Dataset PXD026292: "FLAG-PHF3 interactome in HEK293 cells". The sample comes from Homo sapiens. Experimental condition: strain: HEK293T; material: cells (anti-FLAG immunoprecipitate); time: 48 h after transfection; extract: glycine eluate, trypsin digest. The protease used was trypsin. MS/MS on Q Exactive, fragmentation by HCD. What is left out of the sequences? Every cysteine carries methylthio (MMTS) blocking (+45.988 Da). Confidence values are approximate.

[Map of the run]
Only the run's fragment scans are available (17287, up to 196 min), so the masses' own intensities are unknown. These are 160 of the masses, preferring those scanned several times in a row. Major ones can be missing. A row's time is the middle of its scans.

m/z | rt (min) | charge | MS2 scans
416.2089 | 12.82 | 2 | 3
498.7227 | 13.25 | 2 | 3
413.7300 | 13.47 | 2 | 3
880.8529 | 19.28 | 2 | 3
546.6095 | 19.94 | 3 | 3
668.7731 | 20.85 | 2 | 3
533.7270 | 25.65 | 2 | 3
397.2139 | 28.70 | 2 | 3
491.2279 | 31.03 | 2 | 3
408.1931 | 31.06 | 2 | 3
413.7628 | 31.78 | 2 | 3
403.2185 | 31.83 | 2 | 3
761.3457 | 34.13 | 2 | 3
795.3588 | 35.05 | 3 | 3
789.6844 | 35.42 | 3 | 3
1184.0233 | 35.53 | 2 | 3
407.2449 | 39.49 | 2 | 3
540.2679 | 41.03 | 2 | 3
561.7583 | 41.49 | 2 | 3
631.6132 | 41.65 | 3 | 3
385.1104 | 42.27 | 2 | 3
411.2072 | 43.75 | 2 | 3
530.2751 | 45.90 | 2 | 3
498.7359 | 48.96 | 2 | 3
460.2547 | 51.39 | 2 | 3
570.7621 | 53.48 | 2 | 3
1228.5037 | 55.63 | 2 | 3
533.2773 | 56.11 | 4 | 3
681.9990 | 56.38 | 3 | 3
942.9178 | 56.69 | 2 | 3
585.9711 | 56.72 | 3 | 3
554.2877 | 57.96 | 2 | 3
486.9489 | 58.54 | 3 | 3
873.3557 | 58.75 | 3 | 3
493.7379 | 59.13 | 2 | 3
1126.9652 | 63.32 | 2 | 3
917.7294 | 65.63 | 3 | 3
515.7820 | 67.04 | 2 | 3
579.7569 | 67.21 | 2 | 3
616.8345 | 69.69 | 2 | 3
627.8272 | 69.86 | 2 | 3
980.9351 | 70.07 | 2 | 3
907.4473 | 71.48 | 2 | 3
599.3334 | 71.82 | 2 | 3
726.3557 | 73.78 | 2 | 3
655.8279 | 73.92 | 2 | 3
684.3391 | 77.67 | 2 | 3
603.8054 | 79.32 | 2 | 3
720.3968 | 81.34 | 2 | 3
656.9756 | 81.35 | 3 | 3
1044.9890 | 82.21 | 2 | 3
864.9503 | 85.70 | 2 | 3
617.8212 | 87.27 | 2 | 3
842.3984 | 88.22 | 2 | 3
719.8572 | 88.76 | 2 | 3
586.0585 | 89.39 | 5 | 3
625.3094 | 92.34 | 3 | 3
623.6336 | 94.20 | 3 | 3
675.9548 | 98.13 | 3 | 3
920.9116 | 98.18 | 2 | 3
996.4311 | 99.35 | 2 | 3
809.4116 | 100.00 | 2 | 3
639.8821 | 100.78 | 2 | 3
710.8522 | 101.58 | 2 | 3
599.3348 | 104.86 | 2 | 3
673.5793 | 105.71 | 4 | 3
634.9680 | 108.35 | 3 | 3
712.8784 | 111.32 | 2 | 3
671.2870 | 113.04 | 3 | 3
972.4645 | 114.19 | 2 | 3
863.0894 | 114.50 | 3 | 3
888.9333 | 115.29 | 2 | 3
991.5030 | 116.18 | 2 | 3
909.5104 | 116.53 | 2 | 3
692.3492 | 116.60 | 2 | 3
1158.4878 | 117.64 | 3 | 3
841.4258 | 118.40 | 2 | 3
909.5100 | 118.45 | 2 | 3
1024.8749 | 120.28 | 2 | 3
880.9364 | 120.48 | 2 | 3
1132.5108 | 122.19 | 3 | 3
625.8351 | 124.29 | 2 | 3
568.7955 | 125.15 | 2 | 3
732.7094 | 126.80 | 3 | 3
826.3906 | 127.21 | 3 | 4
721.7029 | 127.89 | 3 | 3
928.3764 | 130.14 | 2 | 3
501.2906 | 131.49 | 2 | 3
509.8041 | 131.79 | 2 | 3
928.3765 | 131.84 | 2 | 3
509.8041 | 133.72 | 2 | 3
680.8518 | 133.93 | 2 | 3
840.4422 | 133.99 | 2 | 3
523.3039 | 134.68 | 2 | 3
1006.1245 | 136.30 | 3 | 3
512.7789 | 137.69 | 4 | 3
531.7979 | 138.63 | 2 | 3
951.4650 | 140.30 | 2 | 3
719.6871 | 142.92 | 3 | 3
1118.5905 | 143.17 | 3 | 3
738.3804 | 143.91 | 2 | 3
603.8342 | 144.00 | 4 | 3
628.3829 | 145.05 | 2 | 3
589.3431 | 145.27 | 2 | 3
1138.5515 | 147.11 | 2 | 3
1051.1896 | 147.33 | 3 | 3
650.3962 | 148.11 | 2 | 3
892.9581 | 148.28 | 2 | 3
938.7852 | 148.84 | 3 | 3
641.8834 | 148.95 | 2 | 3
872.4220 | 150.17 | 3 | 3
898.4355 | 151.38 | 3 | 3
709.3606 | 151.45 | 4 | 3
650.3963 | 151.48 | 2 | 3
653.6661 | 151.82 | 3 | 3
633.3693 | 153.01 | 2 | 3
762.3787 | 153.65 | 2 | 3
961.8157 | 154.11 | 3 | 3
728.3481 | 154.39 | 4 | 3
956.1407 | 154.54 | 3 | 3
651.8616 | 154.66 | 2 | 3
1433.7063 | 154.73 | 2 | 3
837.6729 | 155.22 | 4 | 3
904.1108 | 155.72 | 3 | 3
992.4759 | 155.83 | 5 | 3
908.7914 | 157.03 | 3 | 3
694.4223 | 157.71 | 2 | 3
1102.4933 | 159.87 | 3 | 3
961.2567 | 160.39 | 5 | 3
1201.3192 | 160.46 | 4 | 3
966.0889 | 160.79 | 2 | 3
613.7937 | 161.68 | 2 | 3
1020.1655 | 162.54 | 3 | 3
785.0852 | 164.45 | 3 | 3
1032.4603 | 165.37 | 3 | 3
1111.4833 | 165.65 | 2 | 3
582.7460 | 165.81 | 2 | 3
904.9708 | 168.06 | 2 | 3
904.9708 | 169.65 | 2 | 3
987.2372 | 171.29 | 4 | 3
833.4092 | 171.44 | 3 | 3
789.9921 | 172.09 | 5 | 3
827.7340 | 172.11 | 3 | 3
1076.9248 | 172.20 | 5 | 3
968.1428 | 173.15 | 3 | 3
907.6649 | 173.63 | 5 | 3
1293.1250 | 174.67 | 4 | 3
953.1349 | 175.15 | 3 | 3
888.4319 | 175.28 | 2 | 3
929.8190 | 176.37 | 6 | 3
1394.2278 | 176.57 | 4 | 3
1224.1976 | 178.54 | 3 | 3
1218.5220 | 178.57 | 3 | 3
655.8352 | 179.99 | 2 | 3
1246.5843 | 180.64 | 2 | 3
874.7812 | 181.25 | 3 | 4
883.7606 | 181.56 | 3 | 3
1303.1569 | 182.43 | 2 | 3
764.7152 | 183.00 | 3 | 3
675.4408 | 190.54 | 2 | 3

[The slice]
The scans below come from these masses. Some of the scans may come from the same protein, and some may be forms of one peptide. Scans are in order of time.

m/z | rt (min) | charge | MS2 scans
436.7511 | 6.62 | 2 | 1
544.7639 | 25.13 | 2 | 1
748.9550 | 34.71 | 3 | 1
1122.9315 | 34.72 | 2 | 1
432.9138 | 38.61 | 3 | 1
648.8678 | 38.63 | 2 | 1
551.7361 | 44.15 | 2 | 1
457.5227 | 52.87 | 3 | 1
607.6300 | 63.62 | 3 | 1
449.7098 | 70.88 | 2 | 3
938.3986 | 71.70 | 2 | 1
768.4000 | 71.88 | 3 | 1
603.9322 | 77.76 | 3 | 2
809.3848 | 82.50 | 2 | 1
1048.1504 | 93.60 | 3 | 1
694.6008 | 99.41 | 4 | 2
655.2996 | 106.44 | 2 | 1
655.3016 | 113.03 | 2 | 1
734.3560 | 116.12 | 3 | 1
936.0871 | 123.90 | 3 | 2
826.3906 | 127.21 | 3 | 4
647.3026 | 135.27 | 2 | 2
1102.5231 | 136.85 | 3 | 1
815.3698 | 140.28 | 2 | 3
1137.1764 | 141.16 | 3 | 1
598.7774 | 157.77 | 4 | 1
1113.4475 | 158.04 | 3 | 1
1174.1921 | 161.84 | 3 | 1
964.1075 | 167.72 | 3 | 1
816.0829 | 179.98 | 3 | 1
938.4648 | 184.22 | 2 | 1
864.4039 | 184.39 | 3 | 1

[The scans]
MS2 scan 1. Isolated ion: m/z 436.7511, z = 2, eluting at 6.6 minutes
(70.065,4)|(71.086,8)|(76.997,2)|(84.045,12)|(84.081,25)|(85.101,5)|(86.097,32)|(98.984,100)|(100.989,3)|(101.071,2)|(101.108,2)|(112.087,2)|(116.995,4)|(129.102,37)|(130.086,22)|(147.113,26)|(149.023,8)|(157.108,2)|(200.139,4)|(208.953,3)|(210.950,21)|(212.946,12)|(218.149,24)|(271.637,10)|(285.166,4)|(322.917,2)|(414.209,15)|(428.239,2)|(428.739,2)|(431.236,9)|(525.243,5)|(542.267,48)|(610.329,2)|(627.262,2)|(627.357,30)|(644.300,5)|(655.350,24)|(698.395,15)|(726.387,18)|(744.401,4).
Suggested sequence: RQEQIAK
Match probability: 50%
Next best: RQQEIAK, 20%
More than one sequence is compatible with the scan.
Peak assignments (first sequence):
84.045,immonium E-H2O
84.081,immonium K-NH3
86.097,immonium L/I
101.071,immonium Q
101.108,immonium K
112.087,immonium R-NH3
129.102,y1-H2O
130.086,y1-NH3
147.113,y1
200.139,y2-H2O
218.149,y2
271.637,b4^2
285.166,b2
414.209,b3
428.239,precursor-NH3^2
525.243,b4-NH3
542.267,b4
627.357,a5
655.350,b5
698.395,a6
726.387,b6

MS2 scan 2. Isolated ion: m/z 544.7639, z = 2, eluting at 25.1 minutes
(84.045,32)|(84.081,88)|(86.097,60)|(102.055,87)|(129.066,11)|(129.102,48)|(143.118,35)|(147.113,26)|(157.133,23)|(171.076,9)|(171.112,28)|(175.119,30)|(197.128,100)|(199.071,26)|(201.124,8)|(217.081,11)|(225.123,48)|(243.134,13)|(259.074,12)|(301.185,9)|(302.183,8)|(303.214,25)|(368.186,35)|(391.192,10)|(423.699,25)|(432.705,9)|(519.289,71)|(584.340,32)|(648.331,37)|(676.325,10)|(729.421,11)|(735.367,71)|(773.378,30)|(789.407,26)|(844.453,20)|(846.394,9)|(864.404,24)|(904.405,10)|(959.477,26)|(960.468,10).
Suggested sequence: [Gln->pyro-Glu]-QIESESERK
Match probability: 99%
Protein: Mitogen-activated protein kinase kinase kinase 7 (MAP3K7, O43318)
Peak assignments:
84.045,a1
84.081,immonium K-NH3
86.097,immonium L/I
102.055,immonium E
129.102,y1-H2O
147.113,y1
197.128,a2
199.071,internal ES-H2O
217.081,internal ES
225.123,b2
243.134,internal IE
303.214,y2
368.186,y6^2
423.699,y7-H2O^2
432.705,y7^2
519.289,y4
648.331,y5
735.367,y6
846.394,y7-H2O
864.404,y7
959.477,y8-H2O
960.468,y8-NH3

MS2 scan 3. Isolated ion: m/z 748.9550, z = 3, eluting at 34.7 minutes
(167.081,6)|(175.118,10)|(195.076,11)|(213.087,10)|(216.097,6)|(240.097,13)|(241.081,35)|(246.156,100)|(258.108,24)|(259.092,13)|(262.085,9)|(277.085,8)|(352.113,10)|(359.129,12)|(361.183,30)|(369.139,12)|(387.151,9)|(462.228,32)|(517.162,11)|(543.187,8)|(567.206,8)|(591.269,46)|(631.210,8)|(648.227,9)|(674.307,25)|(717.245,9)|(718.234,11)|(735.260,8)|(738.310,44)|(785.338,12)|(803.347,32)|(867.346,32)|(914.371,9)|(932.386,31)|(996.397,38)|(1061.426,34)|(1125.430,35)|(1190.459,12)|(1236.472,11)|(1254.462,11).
Suggested sequence: QEEM[Oxidation]NSQQEEEEM[Oxidation]ETDAR
Match probability: 99%
Protein: Splicing factor 3B subunit 2 (SF3B2, Q13435)
Peak assignments:
175.118,y1
216.097,internal SQ
240.097,b2-H2O
241.081,b2-NH3
246.156,y2
258.108,b2
259.092,internal EE
262.085,internal M[Oxidation]N
277.085,internal EM[Oxidation]
361.183,y3
369.139,b3-H2O
387.151,b3
462.228,y4
517.162,b4-NH3
591.269,y5
631.210,b5-NH3
648.227,b5
674.307,y6-CH4SO
717.245,b6-H2O
718.234,b6-NH3
735.260,b6
738.310,y6
803.347,y7-CH4SO
867.346,y7
996.397,y8
1125.430,y9
1236.472,y10-H2O
1254.462,y10

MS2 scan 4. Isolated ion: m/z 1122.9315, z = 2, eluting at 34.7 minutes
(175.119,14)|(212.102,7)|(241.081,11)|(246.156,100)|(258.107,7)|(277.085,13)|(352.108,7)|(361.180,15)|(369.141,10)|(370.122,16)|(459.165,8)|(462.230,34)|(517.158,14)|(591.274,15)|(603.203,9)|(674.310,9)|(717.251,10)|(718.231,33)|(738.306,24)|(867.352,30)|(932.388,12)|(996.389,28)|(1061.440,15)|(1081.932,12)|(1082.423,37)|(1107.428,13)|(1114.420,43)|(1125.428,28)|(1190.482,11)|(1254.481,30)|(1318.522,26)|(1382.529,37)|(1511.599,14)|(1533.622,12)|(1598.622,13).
The same neutral mass as scan 3, at another charge and at about the same time. Recurring here: scan 3's y3, y4, y5, y6, y7, y8, y9 and y10.
Suggested sequence: QEEM[Oxidation]NSQQEEEEM[Oxidation]ETDAR
Match probability: 99%
Protein: Splicing factor 3B subunit 2 (SF3B2, Q13435)
Peak assignments:
175.119,y1
241.081,b2-NH3
246.156,y2
258.107,b2
277.085,internal EM[Oxidation]
361.180,y3
369.141,b3-H2O
370.122,b3-NH3
462.230,y4
517.158,b4-NH3
591.274,y5
674.310,y6-CH4SO
717.251,b6-H2O
718.231,b6-NH3
738.306,y6
867.352,y7
932.388,y8-CH4SO
996.389,y8
1061.440,y9-CH4SO
1107.428,y9-H2O
1114.420,precursor-NH3^2
1125.428,y9
1190.482,y10-CH4SO
1254.481,y10
1382.529,y11
1533.622,y13-CH4SO

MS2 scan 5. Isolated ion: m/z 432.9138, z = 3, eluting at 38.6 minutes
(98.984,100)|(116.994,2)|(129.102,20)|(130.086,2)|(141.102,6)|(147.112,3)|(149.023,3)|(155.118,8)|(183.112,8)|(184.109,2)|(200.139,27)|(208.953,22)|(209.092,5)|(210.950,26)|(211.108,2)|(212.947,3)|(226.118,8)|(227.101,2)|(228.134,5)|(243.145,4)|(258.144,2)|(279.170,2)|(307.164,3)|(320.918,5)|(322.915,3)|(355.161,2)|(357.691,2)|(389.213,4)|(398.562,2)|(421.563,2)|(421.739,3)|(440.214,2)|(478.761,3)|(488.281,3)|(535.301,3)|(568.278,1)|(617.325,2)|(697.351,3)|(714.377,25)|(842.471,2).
Suggested sequence: NILNKPEVNQK
Match probability: 99%
Protein: Kinesin-like protein KIF11 (KIF11, P52732)
Peak assignments:
129.102,y1-H2O
130.086,y1-NH3
147.112,y1
200.139,a2
211.108,b2-NH3
228.134,b2
258.144,y2-NH3
357.691,y6^2
389.213,y3
421.739,y7^2
440.214,internal PEVN
478.761,y8^2
488.281,y4
535.301,y9^2
617.325,y5
697.351,y6-NH3
714.377,y6
842.471,y7

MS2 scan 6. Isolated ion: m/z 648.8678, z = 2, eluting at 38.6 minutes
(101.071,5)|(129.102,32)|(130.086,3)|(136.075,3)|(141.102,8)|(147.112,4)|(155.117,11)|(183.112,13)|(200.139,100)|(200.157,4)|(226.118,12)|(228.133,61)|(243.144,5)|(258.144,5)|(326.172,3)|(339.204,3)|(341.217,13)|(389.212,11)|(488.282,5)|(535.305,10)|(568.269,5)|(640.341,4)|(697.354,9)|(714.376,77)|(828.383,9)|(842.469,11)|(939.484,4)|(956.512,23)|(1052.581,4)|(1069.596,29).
Same neutral mass as scan 5, in a different charge state and at about the same time. Shared peaks include scan 5's b2, y1, y3, y4, y6, y7 and y9^2.
Suggested sequence: NILNKPEVNQK
Match probability: 99%
Protein: Kinesin-like protein KIF11 (KIF11, P52732)
Peak assignments:
101.071,immonium Q
129.102,y1-H2O
130.086,y1-NH3
147.112,y1
200.139,a2
228.133,b2
243.144,internal NK
258.144,y2-NH3
326.172,internal PEV
341.217,b3
389.212,y3
488.282,y4
535.305,y9^2
568.269,internal PEVNQ
697.354,y6-NH3
714.376,y6
842.469,y7
939.484,y8-NH3
956.512,y8
1069.596,y9

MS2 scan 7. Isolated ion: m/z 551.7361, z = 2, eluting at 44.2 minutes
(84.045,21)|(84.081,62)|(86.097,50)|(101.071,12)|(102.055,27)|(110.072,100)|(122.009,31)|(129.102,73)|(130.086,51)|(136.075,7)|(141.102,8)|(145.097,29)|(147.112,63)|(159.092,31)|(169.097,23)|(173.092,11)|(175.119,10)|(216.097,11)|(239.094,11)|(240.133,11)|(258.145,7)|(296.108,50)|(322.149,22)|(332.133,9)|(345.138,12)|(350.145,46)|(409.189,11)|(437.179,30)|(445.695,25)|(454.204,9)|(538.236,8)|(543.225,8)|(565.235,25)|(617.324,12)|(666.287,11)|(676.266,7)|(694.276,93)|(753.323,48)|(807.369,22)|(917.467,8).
Suggested sequence: [Gln->pyro-Glu]-QTHSQELCK
Match probability: 99%
Protein: Kinesin-like protein KIF11 (KIF11, P52732)
Peak assignments:
84.045,a1
84.081,immonium K-NH3
86.097,immonium L/I
101.071,immonium Q
102.055,immonium E
110.072,immonium H
129.102,y1-H2O
130.086,y1-NH3
147.112,y1
216.097,internal SQ
296.108,y2
322.149,a3
332.133,b3-H2O
345.138,internal SQE
350.145,b3
409.189,y3
437.179,b4
445.695,y7^2
454.204,internal THSQ
538.236,y4
543.225,precursor-NH3^2
565.235,b5
666.287,y5
676.266,b6-H2O
694.276,b6
753.323,y6
807.369,b7

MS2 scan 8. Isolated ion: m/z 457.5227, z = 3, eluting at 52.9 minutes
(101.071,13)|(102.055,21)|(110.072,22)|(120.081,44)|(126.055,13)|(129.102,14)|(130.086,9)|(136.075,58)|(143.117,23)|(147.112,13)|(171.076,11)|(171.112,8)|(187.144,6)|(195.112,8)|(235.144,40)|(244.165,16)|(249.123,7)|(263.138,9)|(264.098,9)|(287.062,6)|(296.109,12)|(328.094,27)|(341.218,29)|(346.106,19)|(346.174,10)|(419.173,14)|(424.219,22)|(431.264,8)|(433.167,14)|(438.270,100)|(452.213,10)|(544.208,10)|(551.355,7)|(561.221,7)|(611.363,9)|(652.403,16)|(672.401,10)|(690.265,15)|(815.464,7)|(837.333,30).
Suggested sequence: ESM[Oxidation]AVFEQHCK
Match probability: 99%
Protein: Mitogen-activated protein kinase kinase kinase 7 (MAP3K7, O43318)
Peak assignments:
101.071,immonium Q
102.055,a1
110.072,immonium H
120.081,immonium F
129.102,y1-H2O
130.086,y1-NH3
147.112,y1
296.109,y2
346.106,b3-H2O
419.173,y6^2
433.167,y3
544.208,y4-NH3
561.221,y4
690.265,y5
837.333,y6

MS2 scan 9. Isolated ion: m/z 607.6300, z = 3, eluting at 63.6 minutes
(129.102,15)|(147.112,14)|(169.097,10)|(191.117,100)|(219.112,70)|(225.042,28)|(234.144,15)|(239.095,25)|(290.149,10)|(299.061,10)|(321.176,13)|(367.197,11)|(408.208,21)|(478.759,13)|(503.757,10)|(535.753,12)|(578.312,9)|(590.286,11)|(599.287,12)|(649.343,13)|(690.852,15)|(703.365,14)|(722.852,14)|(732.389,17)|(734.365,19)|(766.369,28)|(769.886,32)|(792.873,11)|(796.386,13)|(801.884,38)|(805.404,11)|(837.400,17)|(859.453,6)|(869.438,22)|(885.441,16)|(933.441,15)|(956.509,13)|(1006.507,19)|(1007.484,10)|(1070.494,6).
Suggested sequence: FAASGGFLHHM[Oxidation]AGLSSSK
Match probability: 99%
Protein: Polymerase delta-interacting protein 3 (POLDIP3, Q9BY77)
Peak assignments:
129.102,y1-H2O
147.112,y1
191.117,a2
219.112,b2
234.144,y2
290.149,b3
321.176,y3
408.208,y4
503.757,y10-CH4SO^2
535.753,y10^2
578.312,y6
649.343,y7
690.852,y14-CH4SO^2
722.852,y14^2
732.389,y8-CH4SO
734.365,y15-CH4SO^2
766.369,y15^2
769.886,y16-CH4SO^2
792.873,y16-H2O^2
796.386,y8
801.884,y16^2
805.404,y17-CH4SO^2
837.400,y17^2
869.438,y9-CH4SO
933.441,y9
1006.507,y10-CH4SO
1007.484,b10-H2O
1070.494,y10

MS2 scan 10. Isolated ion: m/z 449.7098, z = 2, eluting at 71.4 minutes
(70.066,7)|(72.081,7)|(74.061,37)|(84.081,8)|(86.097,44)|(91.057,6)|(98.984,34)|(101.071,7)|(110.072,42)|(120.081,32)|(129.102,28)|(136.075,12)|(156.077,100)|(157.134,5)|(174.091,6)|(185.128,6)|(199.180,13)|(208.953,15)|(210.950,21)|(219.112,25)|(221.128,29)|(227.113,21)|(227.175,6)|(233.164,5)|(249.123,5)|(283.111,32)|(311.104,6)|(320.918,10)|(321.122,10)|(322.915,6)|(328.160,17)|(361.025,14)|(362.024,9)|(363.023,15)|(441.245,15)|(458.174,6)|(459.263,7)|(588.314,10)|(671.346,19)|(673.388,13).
Suggested sequence: no peptide assigned

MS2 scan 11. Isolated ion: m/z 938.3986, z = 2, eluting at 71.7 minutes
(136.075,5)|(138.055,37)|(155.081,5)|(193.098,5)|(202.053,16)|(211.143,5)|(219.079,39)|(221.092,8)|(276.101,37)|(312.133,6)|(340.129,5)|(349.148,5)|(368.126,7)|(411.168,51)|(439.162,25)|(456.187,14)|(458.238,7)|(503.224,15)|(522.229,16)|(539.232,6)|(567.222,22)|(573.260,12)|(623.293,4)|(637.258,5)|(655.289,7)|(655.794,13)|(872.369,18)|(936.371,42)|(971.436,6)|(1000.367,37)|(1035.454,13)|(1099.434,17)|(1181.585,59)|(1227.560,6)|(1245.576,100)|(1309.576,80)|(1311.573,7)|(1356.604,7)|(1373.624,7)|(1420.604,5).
Suggested sequence: AM[Oxidation]GYQPLVTM[Dioxidation]DDAMER
Match probability: 20%
Next best: AM[Oxidation]GYQPLVTMDDAM[Dioxidation]ER, 20%
Positional isomers that this scan does not fully resolve.
Protein: Sterol-4-alpha-carboxylate 3-dehydrogenase, decarboxylating (NSDHL, Q15738), if the peptide is right
Peak assignments (first sequence):
136.075,immonium Y
155.081,b2-CH4SO
219.079,b2
276.101,b3
349.148,internal GYQ
368.126,internal M[Oxidation]GY
411.168,a4
439.162,b4
503.224,b5-CH4SO
567.222,b5
655.289,y11^2
1000.367,y8
1099.434,y9
1309.576,y11
1420.604,y12-NH3

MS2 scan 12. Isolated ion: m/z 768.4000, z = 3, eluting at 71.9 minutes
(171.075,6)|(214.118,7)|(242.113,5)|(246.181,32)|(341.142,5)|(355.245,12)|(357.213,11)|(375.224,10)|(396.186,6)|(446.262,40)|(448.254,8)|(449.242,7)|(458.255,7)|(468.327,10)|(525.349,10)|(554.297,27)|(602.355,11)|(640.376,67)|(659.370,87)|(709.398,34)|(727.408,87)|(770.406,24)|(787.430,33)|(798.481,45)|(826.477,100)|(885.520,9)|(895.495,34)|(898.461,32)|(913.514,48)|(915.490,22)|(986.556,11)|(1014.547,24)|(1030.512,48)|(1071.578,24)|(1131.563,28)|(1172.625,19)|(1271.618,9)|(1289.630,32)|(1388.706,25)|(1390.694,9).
Suggested sequence: RVVLGDSVSTGTTDQQGGVAEVK
Match probability: 99%
Protein: Guided entry of tail-anchored proteins factor CAMLG (CAMLG, P49069)
Peak assignments:
214.118,internal GGV
246.181,y2
355.245,b3
357.213,y3-H2O
375.224,y3
446.262,y4
448.254,b9-H2O^2
449.242,y9-H2O^2
468.327,b4
525.349,b5
602.355,y6
640.376,b6
659.370,y7
709.398,b7-H2O
727.408,b7
770.406,y8-NH3
787.430,y8
798.481,a8
826.477,b8
885.520,a9
895.495,b9-H2O
898.461,y9-NH3
913.514,b9
915.490,y9
986.556,a10
1014.547,b10
1030.512,y10
1071.578,b11
1131.563,y11
1172.625,b12
1271.618,y13-H2O
1289.630,y13
1388.706,b14
1390.694,y14

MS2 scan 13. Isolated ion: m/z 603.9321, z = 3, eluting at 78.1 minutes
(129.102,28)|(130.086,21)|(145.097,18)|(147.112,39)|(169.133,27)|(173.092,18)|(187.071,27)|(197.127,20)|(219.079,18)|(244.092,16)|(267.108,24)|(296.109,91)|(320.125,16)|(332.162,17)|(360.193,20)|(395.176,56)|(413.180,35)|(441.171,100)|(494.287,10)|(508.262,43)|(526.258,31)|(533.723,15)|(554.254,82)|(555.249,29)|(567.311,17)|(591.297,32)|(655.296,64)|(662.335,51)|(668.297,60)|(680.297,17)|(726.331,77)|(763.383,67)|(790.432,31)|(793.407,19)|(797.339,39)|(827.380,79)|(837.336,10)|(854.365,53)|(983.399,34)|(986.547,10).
Suggested sequence: SSEHINEGETAM[Oxidation]LVCK
Match probability: 99%
Protein: Basigin (BSG, P35613)
Peak assignments:
129.102,y1-H2O
130.086,y1-NH3
145.097,internal TA-CO
147.112,y1
173.092,internal TA
187.071,internal EG
219.079,internal AM[Oxidation]
244.092,internal NE
267.108,internal EH
296.109,y2
320.125,internal TAM[Oxidation]
332.162,internal AM[Oxidation]L
360.193,internal M[Oxidation]LV
395.176,y3
441.171,b4
508.262,y4
526.258,a5
533.723,b10-H2O^2
554.254,b5
591.297,y5-CH4SO
655.296,y5
662.335,y6-CH4SO
668.297,b6
726.331,y6
763.383,y7-CH4SO
797.339,b7
827.380,y7
837.336,b8-NH3
854.365,b8
983.399,b9

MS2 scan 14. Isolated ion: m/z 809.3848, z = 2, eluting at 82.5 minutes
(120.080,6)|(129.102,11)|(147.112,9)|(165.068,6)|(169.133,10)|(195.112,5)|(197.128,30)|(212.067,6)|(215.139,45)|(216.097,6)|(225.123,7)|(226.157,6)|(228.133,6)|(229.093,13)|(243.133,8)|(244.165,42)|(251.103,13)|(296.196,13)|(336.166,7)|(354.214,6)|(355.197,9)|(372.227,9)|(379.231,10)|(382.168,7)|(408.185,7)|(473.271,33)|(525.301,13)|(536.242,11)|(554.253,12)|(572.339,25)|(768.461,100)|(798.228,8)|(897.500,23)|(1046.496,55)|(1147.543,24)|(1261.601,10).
Suggested sequence: ELNNTCEPVVTQPK
Match probability: 99%
Protein: Heat shock protein 105 kDa (HSPH1, Q92598)
Peak assignments:
129.102,y1-H2O
147.112,y1
169.133,internal PV-CO
197.128,internal PV
215.139,a2
216.097,internal NT
225.123,b2-H2O
228.133,internal LN
229.093,internal NN
243.133,b2
244.165,y2
296.196,internal PVV
354.214,y3-H2O
355.197,y3-NH3
372.227,y3
473.271,y4
525.301,internal PVVTQ
554.253,b5-H2O
572.339,y5
768.461,y7
897.500,y8
1046.496,y9
1147.543,y10

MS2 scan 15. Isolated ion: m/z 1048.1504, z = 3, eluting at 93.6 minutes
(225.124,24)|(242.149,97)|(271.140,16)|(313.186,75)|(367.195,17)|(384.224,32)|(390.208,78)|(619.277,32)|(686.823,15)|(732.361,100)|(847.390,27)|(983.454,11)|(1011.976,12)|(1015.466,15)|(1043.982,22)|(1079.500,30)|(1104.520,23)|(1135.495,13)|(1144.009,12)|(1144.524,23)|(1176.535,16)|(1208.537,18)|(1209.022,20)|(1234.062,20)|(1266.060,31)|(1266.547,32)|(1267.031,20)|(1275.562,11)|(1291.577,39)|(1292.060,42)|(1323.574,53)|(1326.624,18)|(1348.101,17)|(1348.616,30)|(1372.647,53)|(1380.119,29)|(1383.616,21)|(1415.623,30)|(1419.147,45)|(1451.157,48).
Suggested sequence: LQAALDDEEAGGRPAM[Oxidation]EPGNGSLDLGGDSAGR
Match probability: 99%
Protein: Heterogeneous nuclear ribonucleoprotein U (HNRNPU, Q00839)
Peak assignments:
225.124,b2-NH3
242.149,b2
271.140,internal QAA
313.186,b3
367.195,b4-NH3
384.224,b4
390.208,y4
619.277,y7
686.823,y15^2
732.361,y8
847.390,y9
1011.976,y22-CH4SO^2
1015.466,y21^2
1043.982,y22^2
1079.500,y23^2
1104.520,y12
1135.495,y24-NH3^2
1144.009,y24^2
1176.535,y25-CH4SO^2
1208.537,y25^2
1234.062,y26-CH4SO^2
1266.060,y26^2
1323.574,y27^2
1326.624,b13
1348.101,y28-CH4SO^2
1372.647,y15
1380.119,y28^2
1415.623,y29^2
1419.147,y30-CH4SO^2
1451.157,y30^2

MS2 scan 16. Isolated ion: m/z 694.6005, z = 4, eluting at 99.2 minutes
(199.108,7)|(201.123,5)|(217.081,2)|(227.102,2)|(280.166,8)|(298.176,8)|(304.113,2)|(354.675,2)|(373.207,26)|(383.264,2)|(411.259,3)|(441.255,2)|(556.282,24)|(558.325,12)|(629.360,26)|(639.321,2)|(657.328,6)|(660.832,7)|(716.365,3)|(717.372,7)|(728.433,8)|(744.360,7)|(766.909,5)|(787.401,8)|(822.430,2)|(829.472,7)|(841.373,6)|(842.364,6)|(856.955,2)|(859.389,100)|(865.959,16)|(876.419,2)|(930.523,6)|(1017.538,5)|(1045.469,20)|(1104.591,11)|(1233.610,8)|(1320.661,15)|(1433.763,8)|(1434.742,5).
Suggested sequence: RVGAGDTSDWPTVLSESSTTVAGKPEK
Match probability: 99%
Protein: Spindlin interactor and repressor of chromatin-binding protein (SPINDOC, Q9BUA3)
Peak assignments:
199.108,internal PT
201.123,internal TV
217.081,internal DT
227.102,internal PE
280.166,internal PTV-H2O
298.176,internal PTV
304.113,internal DTS
373.207,y3
411.259,internal PTVL
441.255,b5
556.282,b6
558.325,y5
629.360,y6
639.321,b7-H2O
657.328,b7
660.832,y13^2
716.365,a8
717.372,y14^2
728.433,y7
744.360,b8
766.909,y15^2
829.472,y8
841.373,b9-H2O
842.364,b9-NH3
856.955,y17-H2O^2
859.389,b9
865.959,y17^2
930.523,y9
1045.469,b10
1104.591,y11
1320.661,y13

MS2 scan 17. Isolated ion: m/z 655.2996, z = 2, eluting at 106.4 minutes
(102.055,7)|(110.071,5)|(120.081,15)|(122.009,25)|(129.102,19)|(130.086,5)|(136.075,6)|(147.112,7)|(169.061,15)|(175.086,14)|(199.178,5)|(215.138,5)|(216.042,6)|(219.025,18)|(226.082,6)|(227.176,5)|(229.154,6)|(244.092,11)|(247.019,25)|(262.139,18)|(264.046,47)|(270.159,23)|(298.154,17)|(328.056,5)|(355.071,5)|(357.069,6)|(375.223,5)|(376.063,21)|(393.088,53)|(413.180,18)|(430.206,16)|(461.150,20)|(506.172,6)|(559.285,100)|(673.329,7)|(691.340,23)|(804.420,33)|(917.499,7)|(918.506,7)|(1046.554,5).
Suggested sequence: CNEIINW[Oxidation]LDK
Match probability: 75%
Protein: Heat shock cognate 71 kDa protein (HSPA8, P11142), if the peptide is right
Peak assignments:
102.055,immonium E
122.009,a1
129.102,y1-H2O
130.086,y1-NH3
147.112,y1
199.178,internal II-CO
226.082,internal NE-H2O
227.176,internal II
244.092,internal NE
247.019,b2-NH3
262.139,y2
264.046,b2
375.223,y3
376.063,b3-NH3
393.088,b3
430.206,internal INW[Oxidation]
506.172,b4
559.285,y4-H2O
673.329,y5-H2O
691.340,y5
804.420,y6
917.499,y7
918.506,y7 M+1
1046.554,y8

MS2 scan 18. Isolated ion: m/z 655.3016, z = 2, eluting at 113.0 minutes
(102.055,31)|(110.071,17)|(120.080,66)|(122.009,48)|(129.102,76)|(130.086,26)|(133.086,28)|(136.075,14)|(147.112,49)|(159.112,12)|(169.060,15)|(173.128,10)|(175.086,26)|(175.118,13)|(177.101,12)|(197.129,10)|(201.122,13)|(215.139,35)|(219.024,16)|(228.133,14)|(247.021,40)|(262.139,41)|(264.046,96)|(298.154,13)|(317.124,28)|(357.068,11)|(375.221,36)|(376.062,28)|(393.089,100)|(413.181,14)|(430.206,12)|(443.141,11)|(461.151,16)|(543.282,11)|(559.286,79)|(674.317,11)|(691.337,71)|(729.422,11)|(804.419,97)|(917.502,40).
Suggested sequence: CNEIINW[Oxidation]LDK
Match probability: 75%
Protein: Heat shock cognate 71 kDa protein (HSPA8, P11142), if the peptide is right
Peak assignments:
102.055,immonium E
122.009,a1
129.102,y1-H2O
130.086,y1-NH3
147.112,y1
228.133,internal IN
247.021,b2-NH3
262.139,y2
264.046,b2
317.124,internal NW[Oxidation]
375.221,y3
376.062,b3-NH3
393.089,b3
430.206,internal INW[Oxidation]
559.286,y4-H2O
674.317,y5-NH3
691.337,y5
804.419,y6
917.502,y7

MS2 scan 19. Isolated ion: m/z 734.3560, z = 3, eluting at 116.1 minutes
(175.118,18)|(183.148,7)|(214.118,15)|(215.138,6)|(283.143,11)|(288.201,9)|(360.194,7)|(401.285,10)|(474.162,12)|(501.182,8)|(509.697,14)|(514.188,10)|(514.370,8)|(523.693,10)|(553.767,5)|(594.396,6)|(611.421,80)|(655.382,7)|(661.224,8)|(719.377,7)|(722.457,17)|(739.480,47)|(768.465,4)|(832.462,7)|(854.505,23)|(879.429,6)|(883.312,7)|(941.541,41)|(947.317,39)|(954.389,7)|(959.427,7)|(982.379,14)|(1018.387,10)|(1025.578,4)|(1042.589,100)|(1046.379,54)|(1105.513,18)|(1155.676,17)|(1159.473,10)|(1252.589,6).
Suggested sequence: CNLHM[Oxidation]N[Deamidated]GNVITSDQPILLR
Match probability: 80%
Next best: CNLHM[Oxidation]NGN[Deamidated]VITSDQPILLR, 15%
Positional isomers that this scan does not fully resolve.
Protein: Polymerase delta-interacting protein 3 (POLDIP3, Q9BY77)
Peak assignments (first sequence):
175.118,y1
214.118,internal NV
215.138,internal IT
288.201,y2
401.285,y3
474.162,b8^2
514.188,b4
514.370,y4
523.693,b9^2
594.396,y5-NH3
611.421,y5
661.224,b5
722.457,y6-NH3
739.480,y6
854.505,y7
883.312,b8-CH4SO
941.541,y8
947.317,b8
982.379,b9-CH4SO
1018.387,a9
1042.589,y9
1046.379,b9
1155.676,y10
1159.473,b10

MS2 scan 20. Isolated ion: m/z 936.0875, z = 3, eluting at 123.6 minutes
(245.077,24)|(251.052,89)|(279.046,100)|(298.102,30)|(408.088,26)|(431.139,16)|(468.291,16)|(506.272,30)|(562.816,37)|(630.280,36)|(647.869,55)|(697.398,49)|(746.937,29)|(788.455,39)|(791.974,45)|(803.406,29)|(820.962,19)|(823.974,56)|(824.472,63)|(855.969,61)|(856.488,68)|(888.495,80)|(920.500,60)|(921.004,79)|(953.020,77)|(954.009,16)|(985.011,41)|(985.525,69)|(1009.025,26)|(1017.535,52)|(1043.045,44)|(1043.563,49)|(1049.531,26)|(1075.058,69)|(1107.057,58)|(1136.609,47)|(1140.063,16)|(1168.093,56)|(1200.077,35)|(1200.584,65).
Suggested sequence: CEEGEDEEEAM[Oxidation]VVAVIPRPEPM[Oxidation]LR
Match probability: 99%
Protein: Spindlin interactor and repressor of chromatin-binding protein (SPINDOC, Q9BUA3)
Peak assignments:
251.052,a2
279.046,b2
408.088,b3
431.139,internal EGED
468.291,y4-CH4SO
506.272,y8^2
562.816,y9^2
647.869,y11^2
697.398,y12^2
746.937,y13^2
823.974,y15-CH4SO^2
824.472,y15-CH4SO^2 M+1
855.969,y15^2
888.495,y16-CH4SO^2
920.500,y16^2
921.004,y16^2 M+1
953.020,y17-CH4SO^2
985.011,y17^2
1017.535,y18-CH4SO^2
1049.531,y18^2
1107.057,y19^2
1200.077,y21^2
1200.584,y21^2 M+1

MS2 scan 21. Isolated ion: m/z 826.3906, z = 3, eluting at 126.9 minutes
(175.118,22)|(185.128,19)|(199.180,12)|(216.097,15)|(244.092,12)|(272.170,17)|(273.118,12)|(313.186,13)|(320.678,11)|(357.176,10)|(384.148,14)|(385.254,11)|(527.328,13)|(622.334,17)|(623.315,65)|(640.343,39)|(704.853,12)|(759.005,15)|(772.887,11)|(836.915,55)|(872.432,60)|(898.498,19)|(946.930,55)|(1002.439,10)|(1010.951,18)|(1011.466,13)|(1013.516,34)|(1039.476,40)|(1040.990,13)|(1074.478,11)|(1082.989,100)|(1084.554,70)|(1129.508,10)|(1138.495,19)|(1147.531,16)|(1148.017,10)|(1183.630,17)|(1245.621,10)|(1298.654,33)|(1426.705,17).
Suggested sequence: ALQSGQCAGAALDVFTEEPPRDR
Match probability: 99%
Protein: D-3-phosphoglycerate dehydrogenase (PHGDH, O43175)
Peak assignments:
175.118,y1
185.128,b2
216.097,internal QS
273.118,y2-NH3
313.186,b3
320.678,y5^2
622.334,y5-H2O
623.315,y10^2
772.887,y13^2
836.915,y15^2
872.432,y16^2
946.930,y17^2
1002.439,y18-NH3^2
1010.951,y18^2
1039.476,y19^2
1074.478,y20-NH3^2
1082.989,y20^2
1138.495,y21-NH3^2
1245.621,y10

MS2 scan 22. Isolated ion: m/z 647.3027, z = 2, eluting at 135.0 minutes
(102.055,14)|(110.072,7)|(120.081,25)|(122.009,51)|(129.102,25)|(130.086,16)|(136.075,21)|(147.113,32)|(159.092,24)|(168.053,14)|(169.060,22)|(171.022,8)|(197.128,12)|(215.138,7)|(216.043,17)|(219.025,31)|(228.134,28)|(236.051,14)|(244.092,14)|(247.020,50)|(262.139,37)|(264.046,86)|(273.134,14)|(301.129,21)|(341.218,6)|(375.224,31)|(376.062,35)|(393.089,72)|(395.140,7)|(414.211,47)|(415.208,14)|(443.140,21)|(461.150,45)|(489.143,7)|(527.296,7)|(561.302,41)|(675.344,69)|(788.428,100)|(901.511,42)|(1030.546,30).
Suggested sequence: CNEIINWLDK
Match probability: 99%
Protein: Heat shock cognate 71 kDa protein (HSPA8, P11142)
Peak assignments:
102.055,immonium E
122.009,a1
129.102,y1-H2O
130.086,y1-NH3
147.113,y1
159.092,immonium W
228.134,internal IN
236.051,a2
244.092,internal NE
247.020,b2-NH3
262.139,y2
264.046,b2
273.134,internal NW-CO
301.129,internal NW
341.218,internal IIN
375.224,y3
376.062,b3-NH3
393.089,b3
414.211,internal INW
489.143,b4-NH3
527.296,internal IINW
561.302,y4
675.344,y5
788.428,y6
901.511,y7
1030.546,y8

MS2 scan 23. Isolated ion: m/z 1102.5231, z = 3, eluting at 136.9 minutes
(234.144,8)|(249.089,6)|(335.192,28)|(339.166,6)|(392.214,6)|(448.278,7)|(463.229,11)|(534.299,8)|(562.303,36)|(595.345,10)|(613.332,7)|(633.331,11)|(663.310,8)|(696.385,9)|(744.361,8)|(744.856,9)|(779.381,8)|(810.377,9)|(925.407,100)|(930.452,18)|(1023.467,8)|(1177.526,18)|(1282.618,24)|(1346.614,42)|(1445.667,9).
Suggested sequence: KFGNSEFDPPGPNVATTTVSDDVSM[Oxidation]TFITSK
Match probability: 90%
Protein: Eukaryotic translation initiation factor 3 subunit G (EIF3G, O75821)
Peak assignments:
234.144,y2
249.089,internal M[Oxidation]T
335.192,y3
448.278,y4
463.229,internal PPGPN
595.345,y5
663.310,b6
696.385,y6
779.381,b15^2
810.377,b7
925.407,b8
930.452,y8
1282.618,y12-CH4SO
1346.614,y12
1445.667,y13

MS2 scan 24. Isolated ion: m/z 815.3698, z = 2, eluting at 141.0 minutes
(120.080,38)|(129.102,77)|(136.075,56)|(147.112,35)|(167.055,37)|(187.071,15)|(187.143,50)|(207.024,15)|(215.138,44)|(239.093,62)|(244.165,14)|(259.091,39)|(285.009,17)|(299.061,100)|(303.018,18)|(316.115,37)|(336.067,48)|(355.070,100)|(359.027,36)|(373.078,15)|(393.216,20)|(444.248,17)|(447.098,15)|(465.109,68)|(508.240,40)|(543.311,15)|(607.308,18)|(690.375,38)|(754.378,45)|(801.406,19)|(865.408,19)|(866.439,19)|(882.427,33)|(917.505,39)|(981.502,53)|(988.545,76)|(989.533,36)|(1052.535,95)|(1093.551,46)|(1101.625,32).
Suggested sequence: CGEEIAVQFVDM[Oxidation]VK
Match probability: 99%
Protein: D-3-phosphoglycerate dehydrogenase (PHGDH, O43175)
Peak assignments:
120.080,immonium F
129.102,y1-H2O
147.112,y1
207.024,b2
316.115,internal GEE
336.067,b3
393.216,y3
447.098,b4-H2O
465.109,b4
508.240,y4
543.311,y5-CH4SO
607.308,y5
690.375,y6-CH4SO
754.378,y6
865.408,y7-NH3
882.427,y7
917.505,y8-CH4SO
981.502,y8
988.545,y9-CH4SO
1052.535,y9
1101.625,y10-CH4SO

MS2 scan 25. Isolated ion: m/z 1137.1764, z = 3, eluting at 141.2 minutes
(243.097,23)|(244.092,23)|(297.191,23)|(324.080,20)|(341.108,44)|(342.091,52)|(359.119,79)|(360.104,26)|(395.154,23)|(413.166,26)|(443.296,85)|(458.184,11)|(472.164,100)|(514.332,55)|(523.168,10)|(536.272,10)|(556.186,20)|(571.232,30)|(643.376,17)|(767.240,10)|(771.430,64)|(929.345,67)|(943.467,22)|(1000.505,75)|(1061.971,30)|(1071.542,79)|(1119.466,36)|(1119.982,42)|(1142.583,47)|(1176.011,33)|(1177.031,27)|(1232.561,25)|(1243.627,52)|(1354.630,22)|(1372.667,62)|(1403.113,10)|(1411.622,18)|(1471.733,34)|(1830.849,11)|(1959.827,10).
Suggested sequence: no reliable match

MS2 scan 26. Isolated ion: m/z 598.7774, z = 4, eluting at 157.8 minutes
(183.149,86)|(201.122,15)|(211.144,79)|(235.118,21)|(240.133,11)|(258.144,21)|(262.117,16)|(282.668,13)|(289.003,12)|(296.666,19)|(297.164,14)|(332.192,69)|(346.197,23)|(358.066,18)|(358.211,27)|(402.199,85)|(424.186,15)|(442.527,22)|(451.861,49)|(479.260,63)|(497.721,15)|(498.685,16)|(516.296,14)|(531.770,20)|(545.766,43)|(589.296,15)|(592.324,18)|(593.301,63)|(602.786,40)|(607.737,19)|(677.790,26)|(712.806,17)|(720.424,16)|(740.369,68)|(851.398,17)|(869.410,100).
Suggested sequence: PLFPHVLCHNCAVEFNFGQK
Match probability: 99%
Protein: Heterogeneous nuclear ribonucleoprotein U (HNRNPU, Q00839)
Peak assignments:
183.149,a2
211.144,b2
235.118,internal PH
240.133,y4^2
258.144,y2-NH3
262.117,internal FN
296.666,b5^2
332.192,y3
346.197,b6^2
358.211,b3
402.199,b10^3
451.861,b11^3
479.260,y4
545.766,b9^2
592.324,b5
593.301,y5
602.786,b10^2
712.806,b12^2
740.369,y6
851.398,y7-H2O
869.410,y7

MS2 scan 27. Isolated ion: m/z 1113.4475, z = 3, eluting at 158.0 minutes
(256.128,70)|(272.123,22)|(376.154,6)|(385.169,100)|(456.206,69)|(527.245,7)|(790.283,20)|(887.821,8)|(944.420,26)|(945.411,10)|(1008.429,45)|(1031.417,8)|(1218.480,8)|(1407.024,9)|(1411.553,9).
Suggested sequence: [Acetyl]-AAAEAANCIM[Oxidation]EVSCGQAESSEKPNAEDM[Oxidation]TSK
Match probability: 60%
Protein: a variant or close relative of Protein arginine N-methyltransferase 1 (PRMT1, Q99873), if the peptide is right
Peak assignments:
256.128,b3
272.123,internal AAE
376.154,internal M[Oxidation]EV
385.169,b4
456.206,b5
527.245,b6
790.283,b8
1008.429,y9
1218.480,y22^2

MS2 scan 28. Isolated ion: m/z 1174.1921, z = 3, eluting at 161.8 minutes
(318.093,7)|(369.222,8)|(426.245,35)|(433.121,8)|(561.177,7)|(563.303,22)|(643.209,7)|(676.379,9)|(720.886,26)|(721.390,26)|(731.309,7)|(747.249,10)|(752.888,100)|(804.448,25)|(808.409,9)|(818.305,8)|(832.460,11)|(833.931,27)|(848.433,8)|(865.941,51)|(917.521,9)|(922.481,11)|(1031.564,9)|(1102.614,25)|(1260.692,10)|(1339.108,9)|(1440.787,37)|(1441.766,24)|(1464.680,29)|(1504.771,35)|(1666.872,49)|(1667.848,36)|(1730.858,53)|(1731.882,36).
Suggested sequence: VDSDDQWGEYSCVFLPEPM[Oxidation]GTANIQLHGPPR
Match probability: 90%
Protein: Basigin (BSG, P35613)
Peak assignments:
318.093,internal DSD
369.222,y3
426.245,y4
433.121,internal DSDD
563.303,y5
643.209,b6-NH3
676.379,y6
720.886,y14-CH4SO^2
721.390,y14-CH4SO^2 M+1
752.888,y14^2
804.448,y7
808.409,y15-H2O^2
833.931,y16-CH4SO^2
865.941,y16^2
917.521,y8
922.481,y17^2
1031.564,y9
1102.614,y10
1260.692,y12
1504.771,y14
1666.872,y16-CH4SO
1730.858,y16

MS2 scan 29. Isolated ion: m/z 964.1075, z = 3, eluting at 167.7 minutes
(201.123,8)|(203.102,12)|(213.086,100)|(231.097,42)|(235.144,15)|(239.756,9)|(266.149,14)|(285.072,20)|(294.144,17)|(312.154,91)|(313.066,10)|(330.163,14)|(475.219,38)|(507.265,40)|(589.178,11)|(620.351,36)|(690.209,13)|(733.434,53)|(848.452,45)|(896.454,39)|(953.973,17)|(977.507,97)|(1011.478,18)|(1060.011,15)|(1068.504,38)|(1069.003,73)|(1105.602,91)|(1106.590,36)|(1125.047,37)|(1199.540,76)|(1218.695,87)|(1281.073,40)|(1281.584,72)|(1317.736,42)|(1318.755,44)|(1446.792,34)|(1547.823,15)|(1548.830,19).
Suggested sequence: ETVYCLNDDDETEVLKEDIIQGFR
Match probability: 99%
Protein: X-ray repair cross-complementing protein 5 (XRCC5, P13010)
Peak assignments:
201.123,internal TV
203.102,a2
213.086,b2-H2O
231.097,b2
285.072,internal YC-CO
312.154,b3-H2O
313.066,internal YC
330.163,b3
475.219,b4-H2O
507.265,y4
620.351,y5
733.434,y6
848.452,y7
896.454,y15^2
953.973,y16^2
977.507,y8
1011.478,y17^2
1060.011,y18-NH3^2
1068.504,y18^2
1069.003,y18^2 M+1
1105.602,y9
1125.047,y19^2
1199.540,y20^2
1218.695,y10
1281.073,y21^2
1281.584,y21^2 M+1
1317.736,y11
1446.792,y12
1547.823,y13
1548.830,y13 M+1

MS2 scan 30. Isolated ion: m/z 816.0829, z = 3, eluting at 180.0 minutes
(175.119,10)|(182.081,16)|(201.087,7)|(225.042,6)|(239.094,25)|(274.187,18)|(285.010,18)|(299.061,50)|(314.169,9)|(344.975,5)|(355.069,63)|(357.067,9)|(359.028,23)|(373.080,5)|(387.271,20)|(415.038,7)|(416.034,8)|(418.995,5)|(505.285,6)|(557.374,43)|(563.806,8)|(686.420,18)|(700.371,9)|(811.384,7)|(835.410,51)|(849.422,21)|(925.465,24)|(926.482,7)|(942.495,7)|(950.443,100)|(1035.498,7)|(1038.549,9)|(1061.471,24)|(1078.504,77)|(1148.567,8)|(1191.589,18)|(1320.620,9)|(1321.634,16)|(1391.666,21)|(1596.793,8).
Suggested sequence: QNLSKEELIAELQDCEGLIVR
Match probability: 99%
Protein: D-3-phosphoglycerate dehydrogenase (PHGDH, O43175)
Peak assignments:
175.119,y1
201.087,internal AE
274.187,y2
314.169,internal IAE
387.271,y3
557.374,y5
563.806,b10^2
686.420,y6
700.371,b6
811.384,b7-H2O
835.410,y7
925.465,b8-NH3
942.495,b8
950.443,y8
1038.549,b9-NH3
1061.471,y9-NH3
1078.504,y9
1191.589,y10
1320.620,y11
1391.666,y12

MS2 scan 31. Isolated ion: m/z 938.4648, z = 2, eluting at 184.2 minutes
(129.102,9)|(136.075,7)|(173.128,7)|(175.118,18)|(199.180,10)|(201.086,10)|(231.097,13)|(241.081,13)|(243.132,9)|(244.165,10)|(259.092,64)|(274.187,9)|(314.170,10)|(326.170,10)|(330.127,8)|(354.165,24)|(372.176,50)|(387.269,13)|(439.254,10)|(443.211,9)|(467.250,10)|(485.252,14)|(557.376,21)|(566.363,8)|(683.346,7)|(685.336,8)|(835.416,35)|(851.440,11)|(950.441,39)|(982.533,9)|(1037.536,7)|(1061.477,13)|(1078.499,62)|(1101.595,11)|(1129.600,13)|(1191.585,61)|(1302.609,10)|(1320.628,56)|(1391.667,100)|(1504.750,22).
Relative to scan 30, the neutral mass is about 570.31 Da lighter. Shared peaks include scan 30's y3, y5, y7, y8, y9, y10, y11 and y12. Shifted by that mass: scan 30's b8 to 372.176 (b3 here).
Suggested sequence: EELIAELQDCEGLIVR
Match probability: 99%
Protein: D-3-phosphoglycerate dehydrogenase (PHGDH, O43175)
Peak assignments:
175.118,y1
201.086,internal AE
231.097,a2
241.081,b2-H2O
243.132,internal EL
259.092,b2
274.187,y2
314.170,internal IAE
354.165,b3-H2O
372.176,b3
387.269,y3
467.250,b4-H2O
557.376,y5
685.336,b6
835.416,y7
950.441,y8
1061.477,y9-NH3
1078.499,y9
1191.585,y10
1302.609,y11-H2O
1320.628,y11
1391.667,y12
1504.750,y13

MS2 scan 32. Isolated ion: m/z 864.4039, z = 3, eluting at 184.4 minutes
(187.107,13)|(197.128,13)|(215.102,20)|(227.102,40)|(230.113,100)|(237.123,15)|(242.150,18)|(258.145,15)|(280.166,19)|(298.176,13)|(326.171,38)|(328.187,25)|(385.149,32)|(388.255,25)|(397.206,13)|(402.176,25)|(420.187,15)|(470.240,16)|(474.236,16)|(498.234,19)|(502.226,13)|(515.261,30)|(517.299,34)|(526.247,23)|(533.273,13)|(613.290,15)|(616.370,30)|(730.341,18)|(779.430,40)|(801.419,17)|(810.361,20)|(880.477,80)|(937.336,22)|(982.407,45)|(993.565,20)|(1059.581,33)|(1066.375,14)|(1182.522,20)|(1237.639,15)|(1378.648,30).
Suggested sequence: GNFTLPEVAECFDEITYVELQK
Match probability: 90%
Protein: Heterogeneous nuclear ribonucleoprotein U (HNRNPU, Q00839)
Peak assignments:
258.145,y2-NH3
326.171,internal PEV
388.255,y3
397.206,internal PEVA
402.176,b4-H2O
420.187,b4
515.261,b5-H2O
517.299,y4
533.273,b5
613.290,b6-NH3
616.370,y5
779.430,y6
880.477,y7
993.565,y8
1237.639,y10

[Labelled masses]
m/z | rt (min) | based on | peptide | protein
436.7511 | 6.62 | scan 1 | RQEQIAK (uncertain) | -
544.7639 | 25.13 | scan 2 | [Gln->pyro-Glu]-QIESESERK | MAP3K7
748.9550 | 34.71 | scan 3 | QEEM[Oxidation]NSQQEEEEM[Oxidation]ETDAR | SF3B2
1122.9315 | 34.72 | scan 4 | QEEM[Oxidation]NSQQEEEEM[Oxidation]ETDAR | SF3B2
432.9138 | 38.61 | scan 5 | NILNKPEVNQK | KIF11
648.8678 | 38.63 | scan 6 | NILNKPEVNQK | KIF11
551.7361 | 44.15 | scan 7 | [Gln->pyro-Glu]-QTHSQELCK | KIF11
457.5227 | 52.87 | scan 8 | ESM[Oxidation]AVFEQHCK | MAP3K7
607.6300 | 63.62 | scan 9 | FAASGGFLHHM[Oxidation]AGLSSSK | POLDIP3
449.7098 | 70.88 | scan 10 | unassigned | -
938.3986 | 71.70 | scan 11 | AM[Oxidation]GYQPLVTM[Dioxidation]DDAMER (only a guess) | NSDHL, if the peptide is right
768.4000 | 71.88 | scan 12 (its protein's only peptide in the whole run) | RVVLGDSVSTGTTDQQGGVAEVK | CAMLG (rests on one peptide)
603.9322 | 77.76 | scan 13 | SSEHINEGETAM[Oxidation]LVCK | BSG
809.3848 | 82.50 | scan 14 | ELNNTCEPVVTQPK | HSPH1
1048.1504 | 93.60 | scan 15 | LQAALDDEEAGGRPAM[Oxidation]EPGNGSLDLGGDSAGR | HNRNPU
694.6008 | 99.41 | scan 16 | RVGAGDTSDWPTVLSESSTTVAGKPEK | SPINDOC
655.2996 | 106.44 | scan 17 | CNEIINW[Oxidation]LDK (uncertain) | HSPA8, if the peptide is right
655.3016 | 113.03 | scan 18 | CNEIINW[Oxidation]LDK (uncertain) | HSPA8, if the peptide is right
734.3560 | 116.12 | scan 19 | CNLHM[Oxidation]N[Deamidated]GNVITSDQPILLR (site uncertain) | POLDIP3
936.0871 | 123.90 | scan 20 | CEEGEDEEEAM[Oxidation]VVAVIPRPEPM[Oxidation]LR | SPINDOC
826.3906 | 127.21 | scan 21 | ALQSGQCAGAALDVFTEEPPRDR | PHGDH
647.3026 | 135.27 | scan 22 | CNEIINWLDK | HSPA8
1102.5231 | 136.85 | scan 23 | KFGNSEFDPPGPNVATTTVSDDVSM[Oxidation]TFITSK | EIF3G
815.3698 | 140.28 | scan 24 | CGEEIAVQFVDM[Oxidation]VK | PHGDH
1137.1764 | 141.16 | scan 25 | unassigned | -
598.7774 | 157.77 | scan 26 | PLFPHVLCHNCAVEFNFGQK | HNRNPU
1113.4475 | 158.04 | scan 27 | [Acetyl]-AAAEAANCIM[Oxidation]EVSCGQAESSEKPNAEDM[Oxidation]TSK (uncertain) | a variant or close relative of PRMT1, if the peptide is right
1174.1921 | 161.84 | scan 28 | VDSDDQWGEYSCVFLPEPM[Oxidation]GTANIQLHGPPR | BSG
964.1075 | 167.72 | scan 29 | ETVYCLNDDDETEVLKEDIIQGFR | XRCC5
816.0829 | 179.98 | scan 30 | QNLSKEELIAELQDCEGLIVR | PHGDH
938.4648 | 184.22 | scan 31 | EELIAELQDCEGLIVR | PHGDH
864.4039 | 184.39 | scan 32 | GNFTLPEVAECFDEITYVELQK | HNRNPU

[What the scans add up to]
- Scans 2 and 8: 2 peptides of Mitogen-activated protein kinase kinase kinase 7 (MAP3K7, O43318). These scans cover residues 64-72 and 518-528 of its 606 residues.
- Scans 5, 6 and 7: 2 peptides of Kinesin-like protein KIF11 (KIF11, P52732). These scans cover residues 358-368 and 716-724 of its 1056 residues.
- Scans 9 and 19: 2 peptides of Polymerase delta-interacting protein 3 (POLDIP3, Q9BY77). These scans cover residues 201-218 and 346-364 of its 421 residues.
- Scans 13 and 28: 2 peptides of Basigin (BSG, P35613). These scans cover residues 192-222 and 228-243 of its 385 residues.
- Scans 15, 26 and 32: 3 peptides of Heterogeneous nuclear ribonucleoprotein U (HNRNPU, Q00839). These scans cover residues 38-69, 443-462 and 638-659 of its 825 residues.
- Scans 16 and 20: 2 peptides of Spindlin interactor and repressor of chromatin-binding protein (SPINDOC, Q9BUA3). These scans cover residues 19-42 and 351-377 of its 381 residues.
- Scans 21, 24, 30 and 31: 4 peptides of D-3-phosphoglycerate dehydrogenase (PHGDH, O43175). These scans cover residues 34-54, 248-270 and 295-308 of its 533 residues.